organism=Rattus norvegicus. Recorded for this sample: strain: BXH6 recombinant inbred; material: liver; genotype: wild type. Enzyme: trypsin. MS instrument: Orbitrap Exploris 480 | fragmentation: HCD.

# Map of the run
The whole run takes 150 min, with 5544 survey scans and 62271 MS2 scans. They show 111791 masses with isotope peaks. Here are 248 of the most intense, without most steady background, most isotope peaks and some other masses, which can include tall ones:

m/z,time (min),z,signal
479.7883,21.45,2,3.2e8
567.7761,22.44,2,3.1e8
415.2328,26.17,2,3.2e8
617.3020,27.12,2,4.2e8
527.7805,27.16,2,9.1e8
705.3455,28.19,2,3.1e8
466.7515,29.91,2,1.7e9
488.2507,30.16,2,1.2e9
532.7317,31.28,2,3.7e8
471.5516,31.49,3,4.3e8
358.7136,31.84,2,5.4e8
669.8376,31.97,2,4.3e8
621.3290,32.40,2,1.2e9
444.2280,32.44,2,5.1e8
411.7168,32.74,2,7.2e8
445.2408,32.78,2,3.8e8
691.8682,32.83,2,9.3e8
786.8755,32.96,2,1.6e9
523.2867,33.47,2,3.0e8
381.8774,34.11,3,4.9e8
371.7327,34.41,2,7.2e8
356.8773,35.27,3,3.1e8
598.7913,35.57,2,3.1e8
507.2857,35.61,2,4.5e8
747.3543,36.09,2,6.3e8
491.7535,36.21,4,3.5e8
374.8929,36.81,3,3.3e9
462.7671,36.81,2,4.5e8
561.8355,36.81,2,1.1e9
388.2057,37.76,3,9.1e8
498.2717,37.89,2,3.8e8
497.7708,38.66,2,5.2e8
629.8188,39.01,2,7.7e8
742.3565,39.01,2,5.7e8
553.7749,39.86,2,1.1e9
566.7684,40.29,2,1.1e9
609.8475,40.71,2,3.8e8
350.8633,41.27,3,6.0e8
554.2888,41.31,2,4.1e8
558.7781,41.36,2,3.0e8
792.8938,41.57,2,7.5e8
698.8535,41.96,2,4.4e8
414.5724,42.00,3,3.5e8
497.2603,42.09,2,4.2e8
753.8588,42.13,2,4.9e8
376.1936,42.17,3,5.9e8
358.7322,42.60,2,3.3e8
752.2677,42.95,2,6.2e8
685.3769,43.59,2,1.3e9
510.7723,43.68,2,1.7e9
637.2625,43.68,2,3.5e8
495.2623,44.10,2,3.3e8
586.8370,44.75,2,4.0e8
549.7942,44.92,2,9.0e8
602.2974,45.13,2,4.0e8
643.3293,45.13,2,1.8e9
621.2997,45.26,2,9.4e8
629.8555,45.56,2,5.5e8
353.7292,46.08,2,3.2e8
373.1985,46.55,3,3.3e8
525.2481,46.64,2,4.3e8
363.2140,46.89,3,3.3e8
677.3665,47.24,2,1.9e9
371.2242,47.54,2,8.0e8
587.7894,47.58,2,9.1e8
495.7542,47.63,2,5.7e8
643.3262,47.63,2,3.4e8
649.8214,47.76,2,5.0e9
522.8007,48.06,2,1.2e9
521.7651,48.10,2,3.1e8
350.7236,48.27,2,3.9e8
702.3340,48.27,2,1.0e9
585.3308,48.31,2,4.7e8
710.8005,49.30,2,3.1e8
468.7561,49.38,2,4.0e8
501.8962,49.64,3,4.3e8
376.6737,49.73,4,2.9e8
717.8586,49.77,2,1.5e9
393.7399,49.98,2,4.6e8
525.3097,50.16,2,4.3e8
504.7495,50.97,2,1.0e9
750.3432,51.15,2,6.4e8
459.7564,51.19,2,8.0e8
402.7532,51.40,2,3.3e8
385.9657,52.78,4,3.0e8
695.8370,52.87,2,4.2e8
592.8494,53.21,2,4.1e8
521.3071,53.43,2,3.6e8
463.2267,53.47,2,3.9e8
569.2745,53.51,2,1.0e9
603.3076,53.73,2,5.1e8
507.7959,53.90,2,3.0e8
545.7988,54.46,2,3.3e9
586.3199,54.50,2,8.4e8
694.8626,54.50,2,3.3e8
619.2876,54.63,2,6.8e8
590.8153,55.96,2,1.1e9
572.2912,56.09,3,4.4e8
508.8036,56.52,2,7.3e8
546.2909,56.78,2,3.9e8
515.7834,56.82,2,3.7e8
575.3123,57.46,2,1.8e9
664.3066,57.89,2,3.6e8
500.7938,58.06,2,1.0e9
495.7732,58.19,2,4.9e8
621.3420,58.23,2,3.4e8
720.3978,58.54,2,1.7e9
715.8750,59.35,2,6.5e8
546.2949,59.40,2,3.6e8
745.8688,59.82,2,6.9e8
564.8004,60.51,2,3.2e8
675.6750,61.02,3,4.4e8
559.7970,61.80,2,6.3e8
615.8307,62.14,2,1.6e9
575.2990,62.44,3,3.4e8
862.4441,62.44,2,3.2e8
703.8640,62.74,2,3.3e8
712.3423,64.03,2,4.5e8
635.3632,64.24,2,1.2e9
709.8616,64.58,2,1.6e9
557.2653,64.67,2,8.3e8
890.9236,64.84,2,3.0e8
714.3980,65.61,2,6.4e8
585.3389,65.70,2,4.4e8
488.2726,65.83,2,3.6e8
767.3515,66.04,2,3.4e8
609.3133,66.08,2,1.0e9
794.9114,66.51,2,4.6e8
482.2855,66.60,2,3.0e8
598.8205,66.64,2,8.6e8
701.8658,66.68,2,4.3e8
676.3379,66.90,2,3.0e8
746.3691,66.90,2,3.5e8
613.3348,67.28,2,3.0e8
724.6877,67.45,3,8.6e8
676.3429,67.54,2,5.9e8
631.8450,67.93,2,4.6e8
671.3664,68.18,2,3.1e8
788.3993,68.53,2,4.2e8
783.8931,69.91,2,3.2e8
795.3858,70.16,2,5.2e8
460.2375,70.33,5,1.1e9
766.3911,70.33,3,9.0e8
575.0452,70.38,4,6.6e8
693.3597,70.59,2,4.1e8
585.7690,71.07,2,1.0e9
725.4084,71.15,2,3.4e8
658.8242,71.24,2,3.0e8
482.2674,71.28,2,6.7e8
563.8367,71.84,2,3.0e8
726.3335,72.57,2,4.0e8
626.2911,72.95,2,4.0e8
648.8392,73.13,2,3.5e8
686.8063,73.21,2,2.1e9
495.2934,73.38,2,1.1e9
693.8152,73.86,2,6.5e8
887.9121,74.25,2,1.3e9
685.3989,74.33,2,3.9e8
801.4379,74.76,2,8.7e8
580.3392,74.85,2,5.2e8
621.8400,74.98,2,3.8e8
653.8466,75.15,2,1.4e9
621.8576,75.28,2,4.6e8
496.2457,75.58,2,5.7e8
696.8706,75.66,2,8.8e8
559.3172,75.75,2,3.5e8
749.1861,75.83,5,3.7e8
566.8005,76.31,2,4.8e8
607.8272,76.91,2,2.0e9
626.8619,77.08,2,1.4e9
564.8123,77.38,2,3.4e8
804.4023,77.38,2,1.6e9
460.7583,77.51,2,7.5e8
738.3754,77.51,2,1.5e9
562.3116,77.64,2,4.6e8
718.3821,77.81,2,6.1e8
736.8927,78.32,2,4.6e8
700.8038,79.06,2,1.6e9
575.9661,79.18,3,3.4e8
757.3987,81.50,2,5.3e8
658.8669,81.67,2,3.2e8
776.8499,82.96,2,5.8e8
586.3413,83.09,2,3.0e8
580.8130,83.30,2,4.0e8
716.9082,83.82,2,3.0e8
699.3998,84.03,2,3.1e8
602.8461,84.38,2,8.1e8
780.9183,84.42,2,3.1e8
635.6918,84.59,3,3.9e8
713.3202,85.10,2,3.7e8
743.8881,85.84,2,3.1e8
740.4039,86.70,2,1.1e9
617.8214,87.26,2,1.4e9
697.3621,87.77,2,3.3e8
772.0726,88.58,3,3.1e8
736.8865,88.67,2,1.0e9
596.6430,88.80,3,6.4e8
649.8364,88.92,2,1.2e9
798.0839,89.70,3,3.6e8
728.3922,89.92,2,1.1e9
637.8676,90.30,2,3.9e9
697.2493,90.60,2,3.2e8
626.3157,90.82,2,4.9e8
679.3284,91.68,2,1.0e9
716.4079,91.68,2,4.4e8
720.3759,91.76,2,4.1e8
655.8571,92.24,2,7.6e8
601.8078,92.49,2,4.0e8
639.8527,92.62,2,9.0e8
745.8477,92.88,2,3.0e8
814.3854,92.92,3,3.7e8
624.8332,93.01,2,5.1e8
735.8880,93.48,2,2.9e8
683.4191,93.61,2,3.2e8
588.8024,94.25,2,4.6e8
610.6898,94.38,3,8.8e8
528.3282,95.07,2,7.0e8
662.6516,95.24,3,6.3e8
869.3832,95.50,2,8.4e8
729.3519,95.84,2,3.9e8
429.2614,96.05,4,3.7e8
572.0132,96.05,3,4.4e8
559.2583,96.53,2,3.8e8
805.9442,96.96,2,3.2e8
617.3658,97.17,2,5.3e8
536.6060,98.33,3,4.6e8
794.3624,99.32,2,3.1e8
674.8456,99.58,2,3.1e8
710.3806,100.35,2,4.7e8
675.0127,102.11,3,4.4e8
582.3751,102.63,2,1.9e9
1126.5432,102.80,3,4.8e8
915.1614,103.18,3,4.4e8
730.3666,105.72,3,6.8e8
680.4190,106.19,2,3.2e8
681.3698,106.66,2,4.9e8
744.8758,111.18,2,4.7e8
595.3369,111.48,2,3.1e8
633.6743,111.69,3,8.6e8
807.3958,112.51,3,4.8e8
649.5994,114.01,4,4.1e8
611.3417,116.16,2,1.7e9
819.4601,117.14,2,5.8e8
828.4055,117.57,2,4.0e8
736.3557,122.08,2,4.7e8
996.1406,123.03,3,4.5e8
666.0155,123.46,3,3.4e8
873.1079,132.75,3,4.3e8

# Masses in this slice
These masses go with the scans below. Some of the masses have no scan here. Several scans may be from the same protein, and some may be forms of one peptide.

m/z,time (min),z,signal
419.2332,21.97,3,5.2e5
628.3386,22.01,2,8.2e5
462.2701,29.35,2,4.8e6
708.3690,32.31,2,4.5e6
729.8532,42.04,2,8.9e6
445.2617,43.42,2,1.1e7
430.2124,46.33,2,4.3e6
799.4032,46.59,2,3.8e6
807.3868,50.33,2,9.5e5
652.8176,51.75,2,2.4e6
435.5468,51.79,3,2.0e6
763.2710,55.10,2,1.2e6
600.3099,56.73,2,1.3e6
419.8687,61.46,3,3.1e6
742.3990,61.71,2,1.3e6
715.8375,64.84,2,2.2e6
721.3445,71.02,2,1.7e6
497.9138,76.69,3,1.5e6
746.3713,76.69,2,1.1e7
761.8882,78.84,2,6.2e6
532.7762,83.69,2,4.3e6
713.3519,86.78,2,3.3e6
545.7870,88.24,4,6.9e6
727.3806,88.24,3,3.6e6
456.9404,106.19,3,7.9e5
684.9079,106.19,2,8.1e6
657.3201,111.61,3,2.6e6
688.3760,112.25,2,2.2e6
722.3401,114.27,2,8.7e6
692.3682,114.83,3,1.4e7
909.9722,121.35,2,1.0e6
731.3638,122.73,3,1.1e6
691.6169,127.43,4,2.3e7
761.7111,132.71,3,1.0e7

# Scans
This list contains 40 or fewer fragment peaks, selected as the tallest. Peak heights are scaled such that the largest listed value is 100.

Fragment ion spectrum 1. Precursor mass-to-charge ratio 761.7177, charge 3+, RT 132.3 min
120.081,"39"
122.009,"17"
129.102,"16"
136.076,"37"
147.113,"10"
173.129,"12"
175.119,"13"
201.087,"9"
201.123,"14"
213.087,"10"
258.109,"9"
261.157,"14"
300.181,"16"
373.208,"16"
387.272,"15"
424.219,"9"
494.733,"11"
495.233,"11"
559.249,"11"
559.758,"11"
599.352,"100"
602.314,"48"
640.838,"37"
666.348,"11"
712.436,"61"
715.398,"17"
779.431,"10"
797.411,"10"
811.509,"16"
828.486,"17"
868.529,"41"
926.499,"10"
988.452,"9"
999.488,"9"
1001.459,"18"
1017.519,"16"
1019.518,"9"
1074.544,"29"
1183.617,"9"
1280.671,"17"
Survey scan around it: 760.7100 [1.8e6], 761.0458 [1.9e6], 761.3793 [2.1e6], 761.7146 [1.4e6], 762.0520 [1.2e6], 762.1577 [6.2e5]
Fragment matches: 120.081 imm. F, 136.076 imm. Y, 1001.459 b10, 129.102 y1-18, 261.157 y2, 666.348 y5, 147.113 y1, 779.431 y6, 926.499 y7, 999.488 y17-18^2, 424.219 y3
ID: APVIMGSTEDVQEFLEIYNK
Assignment confidence: highly likely
Source protein: Fructose-1,6-bisphosphatase 1 (Fbp1, P19112)
Likely interfering peptide: LSLQNC[Methylthio]SLTEAGC[Methylthio]GVLPDVLR, charge 3, m/z 760.71; its peaks: 175.119 y1, 201.123 b2, 387.272 y3, 599.352 y5, 712.436 y6, 811.509 y7, 868.529 y8, 1017.519 y9, 1074.544 y10

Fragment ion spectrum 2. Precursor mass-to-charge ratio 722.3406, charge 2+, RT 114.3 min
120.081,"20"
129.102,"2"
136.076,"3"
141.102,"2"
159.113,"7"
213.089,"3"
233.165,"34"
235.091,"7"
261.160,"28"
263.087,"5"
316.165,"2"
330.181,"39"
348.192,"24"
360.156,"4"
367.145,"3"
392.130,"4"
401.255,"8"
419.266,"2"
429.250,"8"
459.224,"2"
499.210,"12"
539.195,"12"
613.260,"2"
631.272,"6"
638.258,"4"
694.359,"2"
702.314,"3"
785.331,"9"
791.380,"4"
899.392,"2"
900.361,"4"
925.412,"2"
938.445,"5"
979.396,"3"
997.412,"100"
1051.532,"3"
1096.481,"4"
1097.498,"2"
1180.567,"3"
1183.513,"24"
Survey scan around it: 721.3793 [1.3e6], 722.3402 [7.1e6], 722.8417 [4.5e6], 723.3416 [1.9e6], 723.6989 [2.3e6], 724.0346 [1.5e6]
Fragment matches: 997.412 y9, 330.181 b3-18, 233.165 a2, 261.160 b2, 1183.513 y11, 348.192 b3, 120.081 imm. F, 539.195 y5, 499.210 y9^2, 785.331 y7, 429.250 b4-18, 631.272 internal-PDFVGD, 638.258 y6, 1096.481 y10, 900.361 y8, 360.156 internal-PDF, 367.145 y3, 213.089 internal-PD, 979.396 y9-18, 129.102 y1-18, 459.224 internal-VPDF
ID: LFSVPDFVGDAC[Methylthio]K
Assignment confidence: almost certain
Source protein: Major vault protein (Mvp, Q62667)

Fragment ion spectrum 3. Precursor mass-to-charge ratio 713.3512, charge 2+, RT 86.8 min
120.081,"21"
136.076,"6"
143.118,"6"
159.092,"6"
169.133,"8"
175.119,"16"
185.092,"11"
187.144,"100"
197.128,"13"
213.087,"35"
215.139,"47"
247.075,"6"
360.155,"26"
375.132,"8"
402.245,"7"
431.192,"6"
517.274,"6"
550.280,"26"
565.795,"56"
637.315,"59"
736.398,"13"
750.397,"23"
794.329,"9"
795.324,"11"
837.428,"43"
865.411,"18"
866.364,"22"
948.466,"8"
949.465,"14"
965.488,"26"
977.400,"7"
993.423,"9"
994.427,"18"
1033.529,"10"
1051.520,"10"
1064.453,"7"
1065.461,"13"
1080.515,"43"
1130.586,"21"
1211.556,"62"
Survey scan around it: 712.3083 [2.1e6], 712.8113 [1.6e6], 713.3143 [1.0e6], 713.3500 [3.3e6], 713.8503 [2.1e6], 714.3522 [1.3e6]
Fragment matches: 187.144 a2, 1211.556 y10, 637.315 y5, 215.139 b2, 1080.515 y9, 837.428 y7, 550.280 y4, 965.488 y8, 750.397 y6, 120.081 imm. F, 175.119 y1, 197.128 b2-18, 185.092 internal-SP, 375.132 internal-MDQ, 948.466 y8-17, 247.075 internal-MD
ID: TIMDQSISPFMR
Assignment confidence: almost certain
Source protein: Sulfotransferase 1C2A (Sult1c2a, Q9WUW9)

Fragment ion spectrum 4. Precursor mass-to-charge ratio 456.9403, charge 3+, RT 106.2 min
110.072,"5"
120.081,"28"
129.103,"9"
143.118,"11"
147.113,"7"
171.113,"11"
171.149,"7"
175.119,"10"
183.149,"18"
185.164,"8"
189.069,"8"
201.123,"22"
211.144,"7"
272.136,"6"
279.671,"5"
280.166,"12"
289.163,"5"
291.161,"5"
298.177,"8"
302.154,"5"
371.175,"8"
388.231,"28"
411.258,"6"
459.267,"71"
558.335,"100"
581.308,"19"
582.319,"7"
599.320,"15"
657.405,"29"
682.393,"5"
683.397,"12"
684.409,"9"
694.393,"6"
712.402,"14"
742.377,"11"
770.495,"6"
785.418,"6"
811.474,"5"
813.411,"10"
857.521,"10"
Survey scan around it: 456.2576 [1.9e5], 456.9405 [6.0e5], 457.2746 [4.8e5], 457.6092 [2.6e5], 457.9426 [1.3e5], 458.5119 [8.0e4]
Fragment matches: 558.335 y5, 459.267 y4, 657.405 y6, 388.231 y3, 201.123 internal-IS, 581.308 b6-18, 183.149 internal-LP-28, 599.320 b6, 712.402 b7, 280.166 internal-PIS-18, 143.118 internal-GL-28, 171.113 internal-GL, 857.521 y8, 175.119 y1, 684.409 a7, 189.069 b2, 298.177 internal-PIS, 211.144 internal-LP, 411.258 internal-LPIS, 272.136 y2-17, 694.393 b7-18, 770.495 y7, 811.474 b8, 289.163 y2, 279.671 y5^2, 302.154 b3
ID: MGLPISLVVAVNR
Assignment confidence: almost certain
Source protein: Threonine synthase-like 2 (Thnsl2, Q5M7T9)

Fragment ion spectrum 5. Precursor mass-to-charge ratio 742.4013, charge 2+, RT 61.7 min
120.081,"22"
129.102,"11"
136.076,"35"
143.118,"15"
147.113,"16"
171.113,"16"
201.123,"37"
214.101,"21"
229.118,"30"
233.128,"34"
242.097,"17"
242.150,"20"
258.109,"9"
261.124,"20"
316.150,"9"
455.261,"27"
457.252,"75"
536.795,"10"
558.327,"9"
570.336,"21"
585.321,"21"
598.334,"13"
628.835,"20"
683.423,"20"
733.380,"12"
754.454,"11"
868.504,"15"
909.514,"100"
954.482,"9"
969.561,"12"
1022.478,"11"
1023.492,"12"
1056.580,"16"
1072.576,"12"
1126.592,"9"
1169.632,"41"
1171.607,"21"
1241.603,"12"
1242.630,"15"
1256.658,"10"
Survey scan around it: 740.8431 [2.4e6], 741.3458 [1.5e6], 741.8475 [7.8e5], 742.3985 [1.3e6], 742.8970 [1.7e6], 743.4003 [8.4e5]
Fragment matches: 457.252 y4, 1171.607 y11, 570.336 y5, 242.150 b3, 683.423 y6, 1056.580 y10, 171.113 b2, 143.118 a2, 868.504 y8, 754.454 y7, 258.109 internal-AAD
ID: GIAADSTNALLPANR
Assignment confidence: almost certain
Source protein: RNA polymerase II-associated protein 3 (Rpap3, Q68FQ7)

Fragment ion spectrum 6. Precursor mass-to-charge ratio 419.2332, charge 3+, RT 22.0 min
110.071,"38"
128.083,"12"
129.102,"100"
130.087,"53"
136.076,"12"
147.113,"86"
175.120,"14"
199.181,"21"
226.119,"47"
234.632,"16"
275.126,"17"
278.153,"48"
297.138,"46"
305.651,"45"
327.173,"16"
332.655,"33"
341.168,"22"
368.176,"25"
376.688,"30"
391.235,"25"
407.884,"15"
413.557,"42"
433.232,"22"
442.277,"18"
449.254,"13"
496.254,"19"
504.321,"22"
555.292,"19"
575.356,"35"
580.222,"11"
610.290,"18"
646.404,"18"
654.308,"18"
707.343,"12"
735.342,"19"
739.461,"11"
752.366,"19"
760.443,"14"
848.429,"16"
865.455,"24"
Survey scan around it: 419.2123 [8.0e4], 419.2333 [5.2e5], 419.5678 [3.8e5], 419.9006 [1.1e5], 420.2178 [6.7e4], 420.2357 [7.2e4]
Fragment matches: 129.102 y1-18, 147.113 y1, 130.087 y1-17, 278.153 y2, 297.138 b5-17^2, 305.651 b5^2, 413.557 precursor-17^3, 110.071 imm. H, 575.356 y5, 332.655 b6-17^2, 376.688 b7^2, 391.235 y3, 368.176 b7-17^2, 865.455 b8, 504.321 y4, 433.232 b8^2, 341.168 b6^2, 496.254 b4, 555.292 b10^2, 735.342 b7-17, 752.366 b7, 646.404 y6, 610.290 b5, 848.429 b8-17, 760.443 y7, 449.254 y8^2
ID: KETHNAAIIMK
Assignment confidence: almost certain
Source protein: Glia maturation factor beta (Gmfb, Q63228)

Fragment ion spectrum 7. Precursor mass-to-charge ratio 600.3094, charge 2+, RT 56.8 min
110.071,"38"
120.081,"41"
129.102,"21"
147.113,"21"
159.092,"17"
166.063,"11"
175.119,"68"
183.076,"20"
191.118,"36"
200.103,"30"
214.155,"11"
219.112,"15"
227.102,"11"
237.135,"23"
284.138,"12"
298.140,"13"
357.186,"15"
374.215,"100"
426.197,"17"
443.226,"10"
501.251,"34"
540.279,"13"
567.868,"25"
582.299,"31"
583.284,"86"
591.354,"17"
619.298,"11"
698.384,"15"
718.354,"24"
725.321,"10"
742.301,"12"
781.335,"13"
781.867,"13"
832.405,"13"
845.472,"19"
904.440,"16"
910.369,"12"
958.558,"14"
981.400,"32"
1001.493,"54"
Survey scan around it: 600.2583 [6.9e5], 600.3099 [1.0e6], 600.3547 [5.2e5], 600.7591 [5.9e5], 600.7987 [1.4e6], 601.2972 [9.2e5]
Fragment matches: 110.071 imm. H, 129.102 y1-18, 147.113 y1, 159.092 imm. W, 698.384 y6
ID: DSWIHITEAK
Assignment confidence: about even
Source protein: Vav guanine nucleotide exchange factor 2 (Vav2, A0ABK0LN59), if the peptide is right

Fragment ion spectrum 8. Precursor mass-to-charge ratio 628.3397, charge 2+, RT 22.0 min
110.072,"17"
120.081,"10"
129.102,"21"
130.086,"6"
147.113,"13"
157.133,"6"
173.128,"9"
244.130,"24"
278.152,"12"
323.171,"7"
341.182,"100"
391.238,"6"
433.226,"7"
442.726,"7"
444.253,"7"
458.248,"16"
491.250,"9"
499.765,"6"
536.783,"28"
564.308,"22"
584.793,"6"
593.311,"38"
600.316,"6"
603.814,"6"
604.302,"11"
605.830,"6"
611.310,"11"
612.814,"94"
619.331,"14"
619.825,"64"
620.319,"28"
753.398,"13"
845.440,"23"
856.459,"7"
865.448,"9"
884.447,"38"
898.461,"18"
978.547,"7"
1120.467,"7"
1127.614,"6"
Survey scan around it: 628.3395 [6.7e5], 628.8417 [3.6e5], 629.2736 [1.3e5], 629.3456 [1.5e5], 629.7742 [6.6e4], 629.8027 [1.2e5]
The same neutral mass as scan 6, at another charge and at about the same time. Recurring here: scan 6's b8, b8^2, y1, y2 and y3.
Fragment matches: 341.182 b3-18, 619.825 precursor-17^2, 564.308 y10^2, 129.102 y1-18, 110.072 imm. H, 619.331 precursor-18^2, 147.113 y1, 278.152 y2, 865.448 b8, 433.226 b8^2, 978.547 b9, 130.086 y1-17, 391.238 y3
ID: KETHNAAIIMK
Assignment confidence: highly likely
Source protein: Glia maturation factor beta (Gmfb, Q63228)

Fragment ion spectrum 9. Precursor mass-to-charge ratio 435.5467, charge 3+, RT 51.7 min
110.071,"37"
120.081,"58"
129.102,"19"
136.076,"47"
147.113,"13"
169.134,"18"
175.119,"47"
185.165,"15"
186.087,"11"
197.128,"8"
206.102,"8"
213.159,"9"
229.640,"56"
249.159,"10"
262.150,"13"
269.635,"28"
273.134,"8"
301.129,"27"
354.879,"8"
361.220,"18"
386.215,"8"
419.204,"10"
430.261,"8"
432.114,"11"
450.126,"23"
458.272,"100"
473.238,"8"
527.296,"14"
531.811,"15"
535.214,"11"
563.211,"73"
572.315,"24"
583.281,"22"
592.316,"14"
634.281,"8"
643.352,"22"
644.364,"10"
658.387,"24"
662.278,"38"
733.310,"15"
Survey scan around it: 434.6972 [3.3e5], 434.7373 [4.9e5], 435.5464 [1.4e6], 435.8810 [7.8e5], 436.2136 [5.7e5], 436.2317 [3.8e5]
Fragment matches: 458.272 y4, 563.211 b4, 229.640 y4^2, 175.119 y1, 136.076 imm. Y, 662.278 b5, 110.071 imm. H, 301.129 b2, 572.315 y5, 450.126 b3, 643.352 y6, 361.220 y3, 169.134 internal-PV-28, 185.165 internal-IV-28, 733.310 b6, 262.150 y2, 535.214 a4, 432.114 b3-18, 186.087 internal-AN, 213.159 internal-IV, 197.128 internal-PV, 273.134 a2, 634.281 a5
ID: HYC[Methylthio]IVANPVSR
Assignment confidence: almost certain
Source protein: Major vault protein (Mvp, Q62667)

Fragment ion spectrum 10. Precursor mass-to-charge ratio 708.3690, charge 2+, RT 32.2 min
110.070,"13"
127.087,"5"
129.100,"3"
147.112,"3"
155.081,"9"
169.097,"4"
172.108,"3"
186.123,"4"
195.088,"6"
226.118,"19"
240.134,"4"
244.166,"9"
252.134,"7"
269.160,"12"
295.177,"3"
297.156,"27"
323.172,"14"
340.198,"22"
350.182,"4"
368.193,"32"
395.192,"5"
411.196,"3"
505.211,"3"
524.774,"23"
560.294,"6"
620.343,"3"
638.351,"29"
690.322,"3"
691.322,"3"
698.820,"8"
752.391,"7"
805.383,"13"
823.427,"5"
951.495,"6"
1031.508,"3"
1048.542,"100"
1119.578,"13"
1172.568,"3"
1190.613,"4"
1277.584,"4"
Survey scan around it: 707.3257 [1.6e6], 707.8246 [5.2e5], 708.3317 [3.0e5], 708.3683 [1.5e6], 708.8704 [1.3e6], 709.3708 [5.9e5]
Fragment matches: 1048.542 y11, 368.193 b5, 638.351 y6, 297.156 b4, 524.774 y11^2, 340.198 a5, 226.118 b3, 1119.578 y12, 269.160 a4, 155.081 b2, 244.166 y2, 752.391 y7, 951.495 y10, 560.294 y12^2, 127.087 a2, 395.192 internal-PPAE, 823.427 y8, 169.097 internal-PA, 1190.613 y13, 240.134 internal-PAA, 350.182 b5-18, 1172.568 b14, 147.112 y1, 620.343 y6-18, 1031.508 y11-17, 411.196 internal-PGAAN, 129.100 y1-18
ID: GPAAAPGAANPPAEPK
Assignment confidence: almost certain
Source protein: Ubiquilin 2 (Ubqln2, D4AA63)

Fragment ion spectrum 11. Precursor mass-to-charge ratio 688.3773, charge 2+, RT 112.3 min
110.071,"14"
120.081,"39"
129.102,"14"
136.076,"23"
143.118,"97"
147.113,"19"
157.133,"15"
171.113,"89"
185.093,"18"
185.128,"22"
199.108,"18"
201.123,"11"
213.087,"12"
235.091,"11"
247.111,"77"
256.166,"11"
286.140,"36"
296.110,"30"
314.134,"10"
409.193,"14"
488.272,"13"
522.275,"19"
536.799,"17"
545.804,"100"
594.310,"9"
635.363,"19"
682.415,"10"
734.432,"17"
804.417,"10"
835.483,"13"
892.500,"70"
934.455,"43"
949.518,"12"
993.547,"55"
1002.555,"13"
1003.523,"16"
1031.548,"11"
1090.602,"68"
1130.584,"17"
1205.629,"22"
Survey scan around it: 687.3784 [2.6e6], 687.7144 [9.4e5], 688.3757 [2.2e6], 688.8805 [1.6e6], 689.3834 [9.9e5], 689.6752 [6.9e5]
Fragment matches: 545.804 y10^2, 143.118 a2, 171.113 b2, 892.500 y8, 1090.602 y10, 993.547 y9, 286.140 b3, 296.110 y2, 1205.629 y11, 635.363 y5, 147.113 y1, 522.275 y4, 185.093 internal-DP-28, 199.108 internal-PT, 734.432 y6, 536.799 y10-18^2, 409.193 y3, 129.102 y1-18, 488.272 y9-18^2, 835.483 y7, 213.087 internal-DP, 201.123 internal-TV, 314.134 internal-DPT, 594.310 y11-18^2
ID: GLDPTGTVILLC[Methylthio]K
Assignment confidence: highly likely
Source protein: SKI2 subunit of superkiller complex (Skic2, A0ABK0KVJ4)

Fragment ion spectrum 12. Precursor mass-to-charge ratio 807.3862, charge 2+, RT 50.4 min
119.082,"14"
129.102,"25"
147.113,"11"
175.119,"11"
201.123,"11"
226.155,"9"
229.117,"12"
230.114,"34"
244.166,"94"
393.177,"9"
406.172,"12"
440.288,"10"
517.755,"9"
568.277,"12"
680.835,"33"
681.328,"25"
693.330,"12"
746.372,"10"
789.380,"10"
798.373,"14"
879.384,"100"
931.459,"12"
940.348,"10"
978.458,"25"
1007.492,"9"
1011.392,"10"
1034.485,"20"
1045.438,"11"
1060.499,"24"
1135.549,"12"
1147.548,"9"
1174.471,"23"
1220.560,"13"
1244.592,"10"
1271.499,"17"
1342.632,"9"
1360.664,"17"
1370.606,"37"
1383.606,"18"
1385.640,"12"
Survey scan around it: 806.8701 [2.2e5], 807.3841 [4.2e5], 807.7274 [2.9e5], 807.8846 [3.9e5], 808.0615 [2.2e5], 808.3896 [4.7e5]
Fragment matches: 244.166 y2, 1370.606 b11, 129.102 y1-18, 1174.471 b9, 798.373 precursor-18^2, 1385.640 y11, 693.330 y11^2, 229.117 b2, 1045.438 b8, 147.113 y1, 201.123 a2, 440.288 y4, 226.155 y2-18, 1007.492 y8
ID: VETNYDHWEPVPK
Assignment confidence: almost certain
Source protein: N-acylethanolamine-hydrolyzing acid amidase (Naaa, Q5KTC7)
Likely interfering peptide: TQYNQVPSEDFER, charge 2, m/z 806.87; its peaks: 175.119 y1, 230.114 b2, 393.177 b3, 879.384 y7, 978.458 y8, 1220.560 y10

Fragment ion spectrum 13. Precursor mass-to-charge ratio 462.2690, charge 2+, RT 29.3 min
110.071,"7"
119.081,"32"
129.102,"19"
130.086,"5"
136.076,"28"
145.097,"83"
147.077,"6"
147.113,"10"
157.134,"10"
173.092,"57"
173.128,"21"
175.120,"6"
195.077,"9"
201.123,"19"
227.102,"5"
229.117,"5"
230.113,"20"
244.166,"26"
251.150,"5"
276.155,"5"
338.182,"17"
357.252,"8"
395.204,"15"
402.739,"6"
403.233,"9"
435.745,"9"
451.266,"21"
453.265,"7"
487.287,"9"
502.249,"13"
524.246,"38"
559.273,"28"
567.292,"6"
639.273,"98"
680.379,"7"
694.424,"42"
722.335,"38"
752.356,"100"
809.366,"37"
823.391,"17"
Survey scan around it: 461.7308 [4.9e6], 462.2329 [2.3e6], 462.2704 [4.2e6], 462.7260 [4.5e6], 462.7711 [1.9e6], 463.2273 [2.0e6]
Fragment matches: 694.424 y6, 244.166 y2, 230.113 b2, 129.102 y1-18, 147.113 y1, 403.233 y7-17^2, 357.252 y3, 110.071 imm. H, 680.379 b6, 453.265 precursor-18^2, 567.292 b5, 402.739 y7-18^2, 130.086 y1-17
ID: TQSLHLPK
Assignment confidence: almost certain
Source protein: Threonine synthase-like 2 (Thnsl2, Q5M7T9)
Likely interfering peptide: TAIDEGYR, charge 2, m/z 462.73; its peaks: 173.092 b2, 175.120 y1, 338.182 y2, 395.204 y3, 524.246 y4, 639.273 y5, 752.356 y6

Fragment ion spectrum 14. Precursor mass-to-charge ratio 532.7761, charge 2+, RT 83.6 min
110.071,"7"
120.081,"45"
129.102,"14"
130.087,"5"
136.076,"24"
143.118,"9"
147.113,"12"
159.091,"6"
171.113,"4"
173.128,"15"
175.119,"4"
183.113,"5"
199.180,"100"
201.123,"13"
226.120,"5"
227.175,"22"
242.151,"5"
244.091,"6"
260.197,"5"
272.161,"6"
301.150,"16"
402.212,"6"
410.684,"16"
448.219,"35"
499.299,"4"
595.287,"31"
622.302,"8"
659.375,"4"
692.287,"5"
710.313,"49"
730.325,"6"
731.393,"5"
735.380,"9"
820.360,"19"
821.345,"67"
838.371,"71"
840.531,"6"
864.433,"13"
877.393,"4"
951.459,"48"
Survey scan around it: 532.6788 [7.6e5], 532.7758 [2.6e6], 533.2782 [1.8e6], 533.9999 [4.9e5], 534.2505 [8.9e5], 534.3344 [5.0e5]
Fragment matches: 951.459 y8, 173.128 a2, 129.102 y1-18, 201.123 b2, 864.433 y7, 147.113 y1, 735.380 y6, 622.302 y5, 183.113 b2-18, 260.197 y2, 130.087 y1-17
ID: LSELC[Methylthio]NVLK
Assignment confidence: almost certain
Source protein: Importin 4 (Predicted), isoform CRA_b (Ipo4, A6KH24)

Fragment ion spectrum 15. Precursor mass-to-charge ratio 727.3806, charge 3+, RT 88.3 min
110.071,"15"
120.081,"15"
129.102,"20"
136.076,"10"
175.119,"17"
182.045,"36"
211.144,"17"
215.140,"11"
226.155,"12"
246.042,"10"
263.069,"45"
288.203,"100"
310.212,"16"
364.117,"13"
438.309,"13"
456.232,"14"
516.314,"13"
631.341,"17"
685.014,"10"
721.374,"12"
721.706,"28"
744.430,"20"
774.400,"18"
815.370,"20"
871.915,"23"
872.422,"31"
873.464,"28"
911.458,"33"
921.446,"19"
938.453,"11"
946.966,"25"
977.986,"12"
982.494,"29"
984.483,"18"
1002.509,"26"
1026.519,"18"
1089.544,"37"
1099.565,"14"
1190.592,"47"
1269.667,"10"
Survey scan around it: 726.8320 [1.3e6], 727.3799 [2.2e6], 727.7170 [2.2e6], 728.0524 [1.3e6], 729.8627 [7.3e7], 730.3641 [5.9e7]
Fragment matches: 288.203 y2, 911.458 y7, 872.422 y15^2 M+1, 982.494 y8, 721.706 precursor-17^3, 946.966 b17^2, 871.915 y15^2, 815.370 y14^2, 921.446 y16^2, 774.400 y6, 1026.519 y18^2, 175.119 y1, 211.144 b4-17^2, 310.212 internal-PLV, 110.071 imm. H, 456.232 y7^2, 1099.565 b10, 516.314 y4, 438.309 b4, 977.986 y17^2, 721.374 precursor-18^3, 226.155 b2, 938.453 b17-17^2, 1269.667 b12
ID: KPLVLC[Methylthio]GDLNVAHEEIDLR
Assignment confidence: almost certain
Source protein: DNA repair nuclease/redox regulator APEX1 (Apex1, P43138)

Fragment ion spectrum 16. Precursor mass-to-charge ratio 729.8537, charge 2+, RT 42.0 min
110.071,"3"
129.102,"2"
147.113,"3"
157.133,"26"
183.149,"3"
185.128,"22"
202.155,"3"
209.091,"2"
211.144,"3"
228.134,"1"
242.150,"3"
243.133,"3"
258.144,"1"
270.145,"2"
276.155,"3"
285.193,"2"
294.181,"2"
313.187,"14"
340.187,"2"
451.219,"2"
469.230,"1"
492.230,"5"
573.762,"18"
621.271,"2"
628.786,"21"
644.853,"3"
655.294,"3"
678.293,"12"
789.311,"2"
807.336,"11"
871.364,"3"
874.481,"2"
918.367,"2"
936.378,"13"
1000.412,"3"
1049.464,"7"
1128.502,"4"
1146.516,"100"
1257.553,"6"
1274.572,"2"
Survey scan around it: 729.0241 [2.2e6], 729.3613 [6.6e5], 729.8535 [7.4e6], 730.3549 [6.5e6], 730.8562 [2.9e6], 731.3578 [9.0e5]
Fragment matches: 1146.516 y10, 157.133 a2, 185.128 b2, 628.786 y11-18^2, 573.762 y10^2, 313.187 b3, 936.378 y8, 678.293 y6, 807.336 y7, 1049.464 y9, 1257.553 y11-17, 492.230 y4, 1128.502 y10-18, 242.150 internal-LQ, 183.149 internal-PL-28, 276.155 y2, 243.133 internal-LE, 147.113 y1, 211.144 internal-PL, 655.294 internal-PLEEGE, 918.367 y8-18, 340.187 internal-PLE, 1274.572 y11, 285.193 a3, 129.102 y1-18, 621.271 y5, 469.230 internal-PLEE, 258.144 y2-18
ID: ALQPLEEGESEEK
Assignment confidence: almost certain
Source protein: Major vault protein (Mvp, Q62667)

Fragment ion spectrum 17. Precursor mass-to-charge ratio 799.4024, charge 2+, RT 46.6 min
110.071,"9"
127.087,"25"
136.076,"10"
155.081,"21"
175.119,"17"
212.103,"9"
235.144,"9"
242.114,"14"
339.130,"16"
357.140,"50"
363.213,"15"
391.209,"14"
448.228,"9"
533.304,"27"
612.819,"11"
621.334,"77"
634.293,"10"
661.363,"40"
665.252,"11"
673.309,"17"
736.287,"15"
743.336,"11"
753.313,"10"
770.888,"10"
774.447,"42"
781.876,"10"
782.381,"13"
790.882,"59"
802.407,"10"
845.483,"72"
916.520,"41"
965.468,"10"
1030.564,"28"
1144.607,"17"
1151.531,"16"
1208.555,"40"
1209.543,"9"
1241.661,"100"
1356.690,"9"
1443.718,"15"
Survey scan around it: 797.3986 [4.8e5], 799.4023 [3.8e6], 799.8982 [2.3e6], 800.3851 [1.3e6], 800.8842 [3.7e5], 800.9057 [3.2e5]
Fragment matches: 1241.661 y12, 621.334 y12^2, 845.483 y8, 790.882 precursor-17^2, 357.140 b4, 774.447 y7, 916.520 y9, 661.363 y6, 1030.564 y10, 533.304 y5, 127.087 a2, 155.081 b2, 175.119 y1, 1144.607 y11, 339.130 b4-18, 736.287 b8-17, 1443.718 y14, 242.114 b3, 612.819 y12-17^2, 665.252 b7-17, 770.888 y15^2, 753.313 b8, 1356.690 y13, 212.103 internal-PN
ID: GPSDPNNAALQSSLAR
Assignment confidence: almost certain
Source protein: Importin 4 (Predicted), isoform CRA_b (Ipo4, A6KH24)

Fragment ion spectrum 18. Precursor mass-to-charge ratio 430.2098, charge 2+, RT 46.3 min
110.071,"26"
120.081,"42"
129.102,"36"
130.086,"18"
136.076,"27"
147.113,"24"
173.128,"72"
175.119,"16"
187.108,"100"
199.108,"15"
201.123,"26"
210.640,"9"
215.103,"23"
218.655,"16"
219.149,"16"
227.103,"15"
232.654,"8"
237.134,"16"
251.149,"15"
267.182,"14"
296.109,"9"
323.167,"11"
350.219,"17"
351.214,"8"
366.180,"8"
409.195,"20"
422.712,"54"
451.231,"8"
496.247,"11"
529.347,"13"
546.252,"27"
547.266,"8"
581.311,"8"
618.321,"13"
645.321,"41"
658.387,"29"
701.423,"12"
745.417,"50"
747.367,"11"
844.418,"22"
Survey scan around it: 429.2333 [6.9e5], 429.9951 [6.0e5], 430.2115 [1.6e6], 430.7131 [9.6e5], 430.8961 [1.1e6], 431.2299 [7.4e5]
Fragment matches: 187.108 a2, 645.321 y5, 129.102 y1-18, 546.252 y4, 110.071 imm. H, 147.113 y1, 215.103 b2, 409.195 y3, 130.086 y1-17, 350.219 internal-VHL, 323.167 y5^2, 296.109 y2, 451.231 b4
ID: DVVHLC[Methylthio]K
Assignment confidence: highly likely
Source protein: Threonine synthase-like 2 (Thnsl2, Q5M7T9)

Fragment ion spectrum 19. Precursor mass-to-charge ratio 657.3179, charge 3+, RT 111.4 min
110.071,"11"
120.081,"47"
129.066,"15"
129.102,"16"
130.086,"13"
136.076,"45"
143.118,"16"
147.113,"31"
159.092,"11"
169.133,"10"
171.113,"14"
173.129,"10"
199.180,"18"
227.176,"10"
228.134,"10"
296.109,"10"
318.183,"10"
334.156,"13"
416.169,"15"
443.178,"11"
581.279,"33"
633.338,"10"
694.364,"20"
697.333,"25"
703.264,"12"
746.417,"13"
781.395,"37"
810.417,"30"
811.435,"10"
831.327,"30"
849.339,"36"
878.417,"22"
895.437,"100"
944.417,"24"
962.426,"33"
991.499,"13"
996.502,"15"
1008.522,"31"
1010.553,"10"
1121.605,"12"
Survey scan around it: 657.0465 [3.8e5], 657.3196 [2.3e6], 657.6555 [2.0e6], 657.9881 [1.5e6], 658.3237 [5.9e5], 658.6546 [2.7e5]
Fragment matches: 895.437 y8, 781.395 y7, 849.339 b9, 581.279 y5, 962.426 b10, 1008.522 y9, 147.113 y1, 831.327 b9-18, 944.417 b10-18, 878.417 y8-17, 694.364 y6, 199.180 internal-LL-28, 129.102 y1-18, 129.066 b2, 130.086 y1-17, 991.499 y9-17, 1121.605 y10, 227.176 internal-LL, 228.134 internal-LN
ID: AGGTGEM[Oxidation]TQLLNSLC[Methylthio]TAIK
Assignment confidence: highly likely
Source protein: Fructose-1,6-bisphosphatase 1 (Fbp1, P19112)

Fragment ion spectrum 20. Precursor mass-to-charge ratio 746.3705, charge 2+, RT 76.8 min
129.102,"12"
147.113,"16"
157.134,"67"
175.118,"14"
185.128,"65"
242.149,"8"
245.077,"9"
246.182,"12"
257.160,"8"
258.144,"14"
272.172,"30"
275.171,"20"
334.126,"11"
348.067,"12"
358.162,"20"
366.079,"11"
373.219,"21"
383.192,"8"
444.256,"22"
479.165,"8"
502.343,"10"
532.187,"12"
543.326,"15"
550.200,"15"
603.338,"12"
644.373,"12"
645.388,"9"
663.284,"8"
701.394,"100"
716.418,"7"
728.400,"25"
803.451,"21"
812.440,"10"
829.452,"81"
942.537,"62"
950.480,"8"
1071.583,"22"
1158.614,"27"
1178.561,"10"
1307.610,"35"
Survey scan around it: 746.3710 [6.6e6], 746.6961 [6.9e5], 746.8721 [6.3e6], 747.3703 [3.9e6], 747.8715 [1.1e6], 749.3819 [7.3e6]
Fragment matches: 701.394 y7, 829.452 y8, 157.134 a2, 185.128 b2, 942.537 y9, 1307.610 y12, 272.172 y2, 1158.614 y11, 1071.583 y10, 444.256 y4, 373.219 y3, 550.200 b5, 543.326 y5, 175.118 y1, 258.144 internal-GTV, 644.373 y6, 348.067 internal-C[Methylthio]SE-18, 532.187 b5-18, 366.079 internal-C[Methylthio]SE, 334.126 b3, 242.149 internal-LQ, 479.165 internal-LC[Methylthio]SE, 663.284 b6
ID: ALC[Methylthio]SELQGTVATPR
Assignment confidence: almost certain
Source protein: Mannose-binding protein C (Mbl2, P08661)

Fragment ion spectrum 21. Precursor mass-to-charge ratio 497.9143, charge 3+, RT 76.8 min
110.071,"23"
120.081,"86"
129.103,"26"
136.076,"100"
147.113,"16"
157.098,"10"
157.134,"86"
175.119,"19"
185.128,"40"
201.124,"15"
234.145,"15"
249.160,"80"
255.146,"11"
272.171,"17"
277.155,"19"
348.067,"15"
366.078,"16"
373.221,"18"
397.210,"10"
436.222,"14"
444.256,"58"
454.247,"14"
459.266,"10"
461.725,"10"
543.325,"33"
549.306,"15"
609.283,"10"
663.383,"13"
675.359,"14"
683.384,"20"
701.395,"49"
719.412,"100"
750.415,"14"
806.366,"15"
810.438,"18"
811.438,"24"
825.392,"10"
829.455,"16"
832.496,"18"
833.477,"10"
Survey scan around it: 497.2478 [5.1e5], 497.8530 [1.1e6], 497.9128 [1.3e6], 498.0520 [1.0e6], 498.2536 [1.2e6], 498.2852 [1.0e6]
The same neutral mass as scan 20, in a different charge state and at about the same time. The peaks in common include that scan's b2, y1, y2, y3, y4, y5, y7 and y8.
Fragment matches: 157.134 a2, 444.256 y4, 701.395 y7, 185.128 b2, 543.325 y5, 811.438 y8-18, 683.384 y7-18, 175.119 y1, 373.221 y3, 272.171 y2, 829.455 y8, 366.078 internal-C[Methylthio]SE, 348.067 internal-C[Methylthio]SE-18, 255.146 y2-17
ID: ALC[Methylthio]SELQGTVATPR
Assignment confidence: almost certain
Source protein: Mannose-binding protein C (Mbl2, P08661)

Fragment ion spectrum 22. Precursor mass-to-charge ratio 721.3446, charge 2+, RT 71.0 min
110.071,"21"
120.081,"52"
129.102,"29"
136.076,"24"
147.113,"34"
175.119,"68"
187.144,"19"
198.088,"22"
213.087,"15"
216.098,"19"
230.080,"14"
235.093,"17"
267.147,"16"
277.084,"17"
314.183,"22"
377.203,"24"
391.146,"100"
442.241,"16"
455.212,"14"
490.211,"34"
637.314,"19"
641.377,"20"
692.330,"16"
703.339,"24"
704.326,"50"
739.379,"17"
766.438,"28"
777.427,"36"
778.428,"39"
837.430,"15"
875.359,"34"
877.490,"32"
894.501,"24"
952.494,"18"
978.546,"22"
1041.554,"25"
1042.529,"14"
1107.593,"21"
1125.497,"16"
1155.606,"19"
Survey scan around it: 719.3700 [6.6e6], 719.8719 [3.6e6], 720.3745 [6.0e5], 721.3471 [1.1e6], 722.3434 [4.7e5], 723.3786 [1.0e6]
Relative to scan 3, the neutral mass is about 15.99 Da heavier. Shared peaks include scan 3's y1, y5 and y7.
Fragment matches: 175.119 y1, 120.081 imm. F, 187.144 a2, 637.314 y5, 837.430 y7
ID: TIM[Oxidation]DQSISPFMR
Assignment confidence: highly likely
Source protein: Sulfotransferase 1C2A (Sult1c2a, Q9WUW9)

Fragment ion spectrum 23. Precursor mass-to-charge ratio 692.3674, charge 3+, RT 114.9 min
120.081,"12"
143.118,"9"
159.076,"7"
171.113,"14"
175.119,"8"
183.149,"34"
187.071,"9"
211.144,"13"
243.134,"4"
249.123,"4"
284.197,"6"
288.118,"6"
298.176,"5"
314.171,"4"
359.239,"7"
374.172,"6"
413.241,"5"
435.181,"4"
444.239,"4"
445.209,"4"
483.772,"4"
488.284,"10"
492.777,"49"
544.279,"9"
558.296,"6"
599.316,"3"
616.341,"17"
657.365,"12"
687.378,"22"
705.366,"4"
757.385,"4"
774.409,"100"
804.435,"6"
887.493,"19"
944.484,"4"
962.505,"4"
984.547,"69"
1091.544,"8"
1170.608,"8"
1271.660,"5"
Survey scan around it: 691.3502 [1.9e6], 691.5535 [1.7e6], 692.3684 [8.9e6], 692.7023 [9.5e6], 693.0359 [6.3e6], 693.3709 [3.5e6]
Fragment matches: 774.409 y7, 984.547 y9, 492.777 y9^2, 183.149 internal-PI-28, 687.378 y6, 887.493 y8, 616.341 y5, 171.113 b2, 211.144 internal-PI, 120.081 imm. F, 657.365 b6, 488.284 y4, 544.279 b5, 187.071 internal-GE, 143.118 a2, 1091.544 b10, 175.119 y1, 1170.608 y11, 359.239 y3, 159.076 internal-TG, 804.435 b7, 288.118 internal-TGE, 284.197 b3, 374.172 internal-LEM, 413.241 b4, 298.176 internal-PIS, 1271.660 y12, 445.209 internal-ALEM, 314.171 internal-ALE, 243.134 internal-LE, 249.123 internal-FT, 757.385 y7-17, 962.505 b9, 944.484 b9-18, 483.772 y9-18^2, 599.316 y5-17
ID: VALEMLFTGEPISAQEALR
Assignment confidence: almost certain
Source protein: Enoyl-CoA hydratase domain-containing protein 3, mitochondrial (Echdc3, Q3MIE0)

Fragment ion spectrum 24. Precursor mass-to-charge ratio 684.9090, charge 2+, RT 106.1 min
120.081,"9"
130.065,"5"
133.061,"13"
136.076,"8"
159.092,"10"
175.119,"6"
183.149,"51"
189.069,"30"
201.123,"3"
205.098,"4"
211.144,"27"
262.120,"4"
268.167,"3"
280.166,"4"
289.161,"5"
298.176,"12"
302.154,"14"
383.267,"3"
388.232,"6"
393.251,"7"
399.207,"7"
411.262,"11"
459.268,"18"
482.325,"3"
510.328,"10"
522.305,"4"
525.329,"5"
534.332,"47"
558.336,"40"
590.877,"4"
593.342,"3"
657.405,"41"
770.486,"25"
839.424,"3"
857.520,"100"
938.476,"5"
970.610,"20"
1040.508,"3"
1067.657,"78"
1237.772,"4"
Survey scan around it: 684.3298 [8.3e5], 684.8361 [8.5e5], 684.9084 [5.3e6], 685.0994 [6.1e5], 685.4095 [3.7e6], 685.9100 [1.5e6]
The same neutral mass as scan 4, at another charge and at about the same time. Recurring here: that scan's y1, y2, y3, y4, y5, y6, y7 and y8.
Fragment matches: 857.520 y8, 1067.657 y10, 183.149 internal-LP-28, 534.332 y10^2, 657.405 y6, 558.336 y5, 189.069 b2, 211.144 internal-LP, 770.486 y7, 970.610 y9, 459.268 y4, 302.154 b3, 298.176 internal-PIS, 411.262 internal-LPIS, 510.328 internal-PISLV, 399.207 b4, 175.119 y1, 388.232 y3, 289.161 y2, 525.329 y10-18^2, 590.877 y11^2, 280.166 internal-PIS-18, 1237.772 y12, 268.167 internal-GLP, 201.123 internal-IS, 383.267 internal-LVVA
ID: MGLPISLVVAVNR
Assignment confidence: almost certain
Source protein: Threonine synthase-like 2 (Thnsl2, Q5M7T9)

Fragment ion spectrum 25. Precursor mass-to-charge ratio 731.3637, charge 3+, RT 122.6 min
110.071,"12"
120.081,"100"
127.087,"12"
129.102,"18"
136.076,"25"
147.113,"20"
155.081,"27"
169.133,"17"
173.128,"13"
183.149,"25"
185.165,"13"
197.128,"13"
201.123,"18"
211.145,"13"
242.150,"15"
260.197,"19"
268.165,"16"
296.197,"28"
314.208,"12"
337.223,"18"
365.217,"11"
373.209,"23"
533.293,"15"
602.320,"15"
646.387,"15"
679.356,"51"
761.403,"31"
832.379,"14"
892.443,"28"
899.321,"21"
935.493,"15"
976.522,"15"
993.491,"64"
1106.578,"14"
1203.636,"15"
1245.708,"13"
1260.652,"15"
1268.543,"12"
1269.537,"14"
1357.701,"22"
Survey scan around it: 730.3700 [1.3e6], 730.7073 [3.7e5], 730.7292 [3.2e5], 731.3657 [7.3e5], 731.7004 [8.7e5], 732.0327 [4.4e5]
Fragment matches: 993.491 y9, 679.356 y13^2, 761.403 y7, 892.443 y8, 296.197 b3-18, 155.081 internal-PG, 183.149 internal-PI-28, 1357.701 y13, 147.113 y1, 260.197 y2, 201.123 b2, 129.102 y1-18, 268.165 internal-GPI, 1260.652 y12, 602.320 y11^2, 1203.636 y11, 533.293 y5, 1106.578 y10, 173.128 a2, 211.145 internal-PI, 314.208 b3, 127.087 internal-PG-28, 365.217 internal-PGPI
ID: LSLVC[Methylthio]DSAPGPITMDLTGDLK
Assignment confidence: almost certain
Source protein: Rho GDP dissociation inhibitor beta (Arhgdib, A0A8I5ZXI2)

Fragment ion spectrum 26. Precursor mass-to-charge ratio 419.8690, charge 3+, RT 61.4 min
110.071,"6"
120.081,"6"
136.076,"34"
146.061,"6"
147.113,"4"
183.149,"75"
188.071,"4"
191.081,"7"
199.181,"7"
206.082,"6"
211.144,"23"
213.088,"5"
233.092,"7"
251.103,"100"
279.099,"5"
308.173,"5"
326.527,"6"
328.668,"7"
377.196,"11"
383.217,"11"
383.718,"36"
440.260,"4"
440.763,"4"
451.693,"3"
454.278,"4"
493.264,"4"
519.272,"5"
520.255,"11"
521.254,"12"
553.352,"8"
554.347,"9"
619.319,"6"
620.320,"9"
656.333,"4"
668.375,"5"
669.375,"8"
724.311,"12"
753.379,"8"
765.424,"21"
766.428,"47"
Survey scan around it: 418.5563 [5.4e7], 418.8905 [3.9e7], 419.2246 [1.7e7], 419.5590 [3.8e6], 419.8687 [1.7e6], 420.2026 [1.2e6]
Fragment matches: 377.196 y6^2, 753.379 y6, 328.668 y5^2, 199.181 a2, 110.071 imm. H, 519.272 y4, 656.333 y5, 451.693 y7^2
ID: LLEC[Methylthio]PHMNVR
Assignment confidence: highly likely
Source protein: Importin 4 (Predicted), isoform CRA_b (Ipo4, A6KH24)

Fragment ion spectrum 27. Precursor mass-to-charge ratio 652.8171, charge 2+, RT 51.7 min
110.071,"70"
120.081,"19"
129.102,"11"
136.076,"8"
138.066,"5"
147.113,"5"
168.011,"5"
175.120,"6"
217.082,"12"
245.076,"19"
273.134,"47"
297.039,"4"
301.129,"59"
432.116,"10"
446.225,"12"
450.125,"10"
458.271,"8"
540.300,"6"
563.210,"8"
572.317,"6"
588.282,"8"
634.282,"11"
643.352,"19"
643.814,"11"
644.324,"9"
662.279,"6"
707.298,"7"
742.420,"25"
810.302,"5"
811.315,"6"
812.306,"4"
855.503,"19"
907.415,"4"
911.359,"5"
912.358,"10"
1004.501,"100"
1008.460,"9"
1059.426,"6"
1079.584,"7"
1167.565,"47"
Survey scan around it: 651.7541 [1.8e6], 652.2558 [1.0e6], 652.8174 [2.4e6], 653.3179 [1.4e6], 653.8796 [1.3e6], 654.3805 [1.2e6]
Same neutral mass as scan 9, at another charge and at about the same time. Recurring here: that scan's b2, b3, b4, b5, y1, y4, y5 and y6.
Fragment matches: 1004.501 y9, 110.071 imm. H, 301.129 b2, 273.134 a2, 1167.565 y10, 742.420 y7, 643.352 y6, 855.503 y8, 634.282 a5, 643.814 precursor-18^2, 432.116 b3-18, 450.125 b3, 458.271 y4, 563.210 b4, 136.076 imm. Y, 175.120 y1, 572.317 y5, 662.279 b5
ID: HYC[Methylthio]IVANPVSR
Assignment confidence: almost certain
Source protein: Major vault protein (Mvp, Q62667)

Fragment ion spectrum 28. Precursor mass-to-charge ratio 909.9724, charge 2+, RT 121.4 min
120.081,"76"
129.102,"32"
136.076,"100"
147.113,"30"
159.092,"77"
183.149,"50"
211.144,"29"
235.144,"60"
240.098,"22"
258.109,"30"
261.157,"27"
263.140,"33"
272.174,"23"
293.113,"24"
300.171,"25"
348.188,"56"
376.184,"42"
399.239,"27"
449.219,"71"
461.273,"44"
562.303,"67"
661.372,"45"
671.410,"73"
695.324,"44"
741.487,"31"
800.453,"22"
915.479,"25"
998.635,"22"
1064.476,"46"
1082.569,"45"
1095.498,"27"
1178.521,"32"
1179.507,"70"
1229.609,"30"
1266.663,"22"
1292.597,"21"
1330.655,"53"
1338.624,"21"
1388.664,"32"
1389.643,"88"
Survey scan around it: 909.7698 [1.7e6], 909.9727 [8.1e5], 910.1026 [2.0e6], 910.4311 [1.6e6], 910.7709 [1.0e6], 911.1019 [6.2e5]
Fragment matches: 120.081 imm. F, 348.188 a3, 1330.655 y12, 1082.569 y10, 376.184 b3, 129.102 y1-18, 1229.609 y11, 147.113 y1, 1266.663 y12-64
ID: LDFLTM[Oxidation]SSTDLFTALK
Assignment confidence: highly likely
Source protein: UDP-glucuronosyltransferase (Ugt2b34, D4A132)

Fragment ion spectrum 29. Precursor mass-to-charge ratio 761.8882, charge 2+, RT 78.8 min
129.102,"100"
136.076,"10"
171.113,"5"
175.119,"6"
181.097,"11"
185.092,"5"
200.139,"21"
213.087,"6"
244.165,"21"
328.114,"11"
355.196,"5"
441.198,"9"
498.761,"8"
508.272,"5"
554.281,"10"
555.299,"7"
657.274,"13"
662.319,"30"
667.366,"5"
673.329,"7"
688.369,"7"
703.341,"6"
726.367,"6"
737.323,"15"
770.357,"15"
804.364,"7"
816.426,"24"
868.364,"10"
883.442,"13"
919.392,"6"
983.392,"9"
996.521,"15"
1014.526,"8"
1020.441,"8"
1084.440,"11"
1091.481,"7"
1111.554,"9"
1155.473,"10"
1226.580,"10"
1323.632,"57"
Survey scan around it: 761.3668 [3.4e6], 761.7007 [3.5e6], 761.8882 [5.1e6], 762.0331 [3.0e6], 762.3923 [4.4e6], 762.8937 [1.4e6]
Fragment matches: 129.102 y1-18, 1323.632 y11, 662.319 y11^2, 244.165 y2, 200.139 b2, 770.357 y6, 996.521 y8, 883.442 y7, 657.274 y5, 328.114 internal-PDD, 554.281 internal-PDDLL, 1226.580 y10, 136.076 imm. Y, 1111.554 y9, 441.198 internal-PDDL, 213.087 internal-PD, 726.367 y12^2, 667.366 internal-PDDLLI, 185.092 internal-PD-28, 508.272 y4
ID: AKPDDLLIC[Methylthio]TYPK
Assignment confidence: almost certain
Source protein: Sulfotransferase 1C2A (Sult1c2a, Q9WUW9) (or a close relative)

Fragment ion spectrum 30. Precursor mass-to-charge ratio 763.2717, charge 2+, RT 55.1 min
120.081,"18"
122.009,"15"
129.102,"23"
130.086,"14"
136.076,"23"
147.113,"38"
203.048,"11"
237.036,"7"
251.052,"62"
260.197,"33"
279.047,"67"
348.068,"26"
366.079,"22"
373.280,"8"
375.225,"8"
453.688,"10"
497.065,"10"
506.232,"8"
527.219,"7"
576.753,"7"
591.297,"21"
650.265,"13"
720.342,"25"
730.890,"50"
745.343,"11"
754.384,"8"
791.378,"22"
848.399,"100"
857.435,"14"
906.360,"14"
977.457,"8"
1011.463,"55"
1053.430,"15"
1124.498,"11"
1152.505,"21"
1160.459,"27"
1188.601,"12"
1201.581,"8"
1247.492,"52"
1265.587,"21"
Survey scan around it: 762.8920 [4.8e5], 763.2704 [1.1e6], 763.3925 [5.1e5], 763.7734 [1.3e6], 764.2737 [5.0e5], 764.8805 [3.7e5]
Fragment matches: 848.399 y8, 279.047 b2, 251.052 a2, 1011.463 y9, 1247.492 y11, 147.113 y1, 260.197 y2, 1160.459 y10, 348.068 b3-18, 720.342 y6, 136.076 imm. Y, 129.102 y1-18, 366.079 b3, 791.378 y7, 591.297 y5, 122.009 a1, 130.086 y1-17, 497.065 b4-18, 375.225 y3, 506.232 y9^2, 237.036 internal-SC[Methylthio]
ID: C[Methylthio]ESC[Methylthio]YGAESEDIK
Assignment confidence: almost certain
Source protein: Endoplasmic reticulum-Golgi intermediate compartment protein (Ergic3, D3ZU83)

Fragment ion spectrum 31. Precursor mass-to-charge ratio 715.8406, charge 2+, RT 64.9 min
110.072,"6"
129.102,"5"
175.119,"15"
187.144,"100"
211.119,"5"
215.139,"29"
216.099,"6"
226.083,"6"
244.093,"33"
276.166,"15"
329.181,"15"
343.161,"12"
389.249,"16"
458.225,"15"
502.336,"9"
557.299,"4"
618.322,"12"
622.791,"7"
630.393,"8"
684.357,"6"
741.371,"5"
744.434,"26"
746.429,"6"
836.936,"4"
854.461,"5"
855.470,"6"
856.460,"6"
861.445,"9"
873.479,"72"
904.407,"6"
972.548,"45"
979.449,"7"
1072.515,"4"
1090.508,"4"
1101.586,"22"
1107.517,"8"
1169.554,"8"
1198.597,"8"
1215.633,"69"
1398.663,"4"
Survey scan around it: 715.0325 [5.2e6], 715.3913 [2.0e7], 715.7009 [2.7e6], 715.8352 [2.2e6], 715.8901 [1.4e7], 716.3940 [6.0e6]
Fragment matches: 175.119 y1, 1107.517 y9, 979.449 y8, 622.791 y10^2, 110.072 imm. H
ID: VSHQAGDC[Methylthio]WLIR
Assignment confidence: highly likely
Source protein: Major vault protein (Mvp, Q62667)
Likely interfering peptide: ARPFPDGLAEDIDKGEVSAR, charge 3, m/z 715.03; its peaks: 618.322 y6, 741.371 b7, 861.445 y8, 1169.554 b11

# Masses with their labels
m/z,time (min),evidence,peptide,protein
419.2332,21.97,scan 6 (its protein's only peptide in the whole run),KETHNAAIIMK,Gmfb (rests on one peptide)
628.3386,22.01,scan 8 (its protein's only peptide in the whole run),KETHNAAIIMK,Gmfb (rests on one peptide)
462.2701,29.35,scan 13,TQSLHLPK,Thnsl2
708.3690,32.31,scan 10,GPAAAPGAANPPAEPK,Ubqln2
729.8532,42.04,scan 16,ALQPLEEGESEEK,Mvp
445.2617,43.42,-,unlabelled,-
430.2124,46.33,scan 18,DVVHLC[Methylthio]K,Thnsl2
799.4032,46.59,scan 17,GPSDPNNAALQSSLAR,Ipo4
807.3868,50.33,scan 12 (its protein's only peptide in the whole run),VETNYDHWEPVPK,Naaa (rests on one peptide)
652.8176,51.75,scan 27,HYC[Methylthio]IVANPVSR,Mvp
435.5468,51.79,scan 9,HYC[Methylthio]IVANPVSR,Mvp
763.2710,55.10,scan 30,C[Methylthio]ESC[Methylthio]YGAESEDIK,Ergic3
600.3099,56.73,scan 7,DSWIHITEAK (uncertain),"Vav2, if the peptide is right"
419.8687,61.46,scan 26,LLEC[Methylthio]PHMNVR,Ipo4
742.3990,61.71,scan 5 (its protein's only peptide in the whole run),GIAADSTNALLPANR,Rpap3 (rests on one peptide)
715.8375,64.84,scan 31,VSHQAGDC[Methylthio]WLIR,Mvp
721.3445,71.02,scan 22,TIM[Oxidation]DQSISPFMR,Sult1c2a
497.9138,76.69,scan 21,ALC[Methylthio]SELQGTVATPR,Mbl2
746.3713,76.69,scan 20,ALC[Methylthio]SELQGTVATPR,Mbl2
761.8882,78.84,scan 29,AKPDDLLIC[Methylthio]TYPK,Sult1c2a (or a close relative)
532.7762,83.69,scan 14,LSELC[Methylthio]NVLK,Ipo4
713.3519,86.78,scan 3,TIMDQSISPFMR,Sult1c2a
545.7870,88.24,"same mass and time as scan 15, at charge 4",KPLVLC[Methylthio]GDLNVAHEEIDLR,Apex1
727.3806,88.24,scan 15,KPLVLC[Methylthio]GDLNVAHEEIDLR,Apex1
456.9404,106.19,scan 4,MGLPISLVVAVNR,Thnsl2
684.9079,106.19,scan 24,MGLPISLVVAVNR,Thnsl2
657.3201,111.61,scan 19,AGGTGEM[Oxidation]TQLLNSLC[Methylthio]TAIK,Fbp1
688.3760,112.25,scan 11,GLDPTGTVILLC[Methylthio]K,Skic2
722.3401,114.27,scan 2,LFSVPDFVGDAC[Methylthio]K,Mvp
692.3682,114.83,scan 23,VALEMLFTGEPISAQEALR,Echdc3
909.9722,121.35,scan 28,LDFLTM[Oxidation]SSTDLFTALK,Ugt2b34
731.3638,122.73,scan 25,LSLVC[Methylthio]DSAPGPITMDLTGDLK,Arhgdib
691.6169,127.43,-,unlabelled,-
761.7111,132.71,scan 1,APVIMGSTEDVQEFLEIYNK,Fbp1

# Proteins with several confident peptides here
- Scans 1 and 19: 2 peptides of Fructose-1,6-bisphosphatase 1 (Fbp1, P19112). These scans cover residues 25-43 and 315-334 of its 363 residues.
- Scans 2, 9, 16, 27 and 31: 4 peptides of Major vault protein (Mvp, Q62667). These scans cover residues 57-67, 336-360 and 561-573 of its 861 residues.
- Scans 3, 22 and 29: 2 peptides of Sulfotransferase 1C2A (Sult1c2a, Q9WUW9). These scans cover residues 37-49 and 247-258 of its 296 residues. 1 of the peptides could also come from a close relative.
- Scans 4, 13, 18 and 24: 3 peptides of Threonine synthase-like 2 (Thnsl2, Q5M7T9). These scans cover residues 88-94, 275-287 and 347-354 of its 485 residues.
- Scans 14, 17 and 26: 3 peptides of Importin 4 (Predicted), isoform CRA_b (Ipo4, A6KH24). These scans cover residues 706-715, 736-751 and 794-802 of its 1081 residues.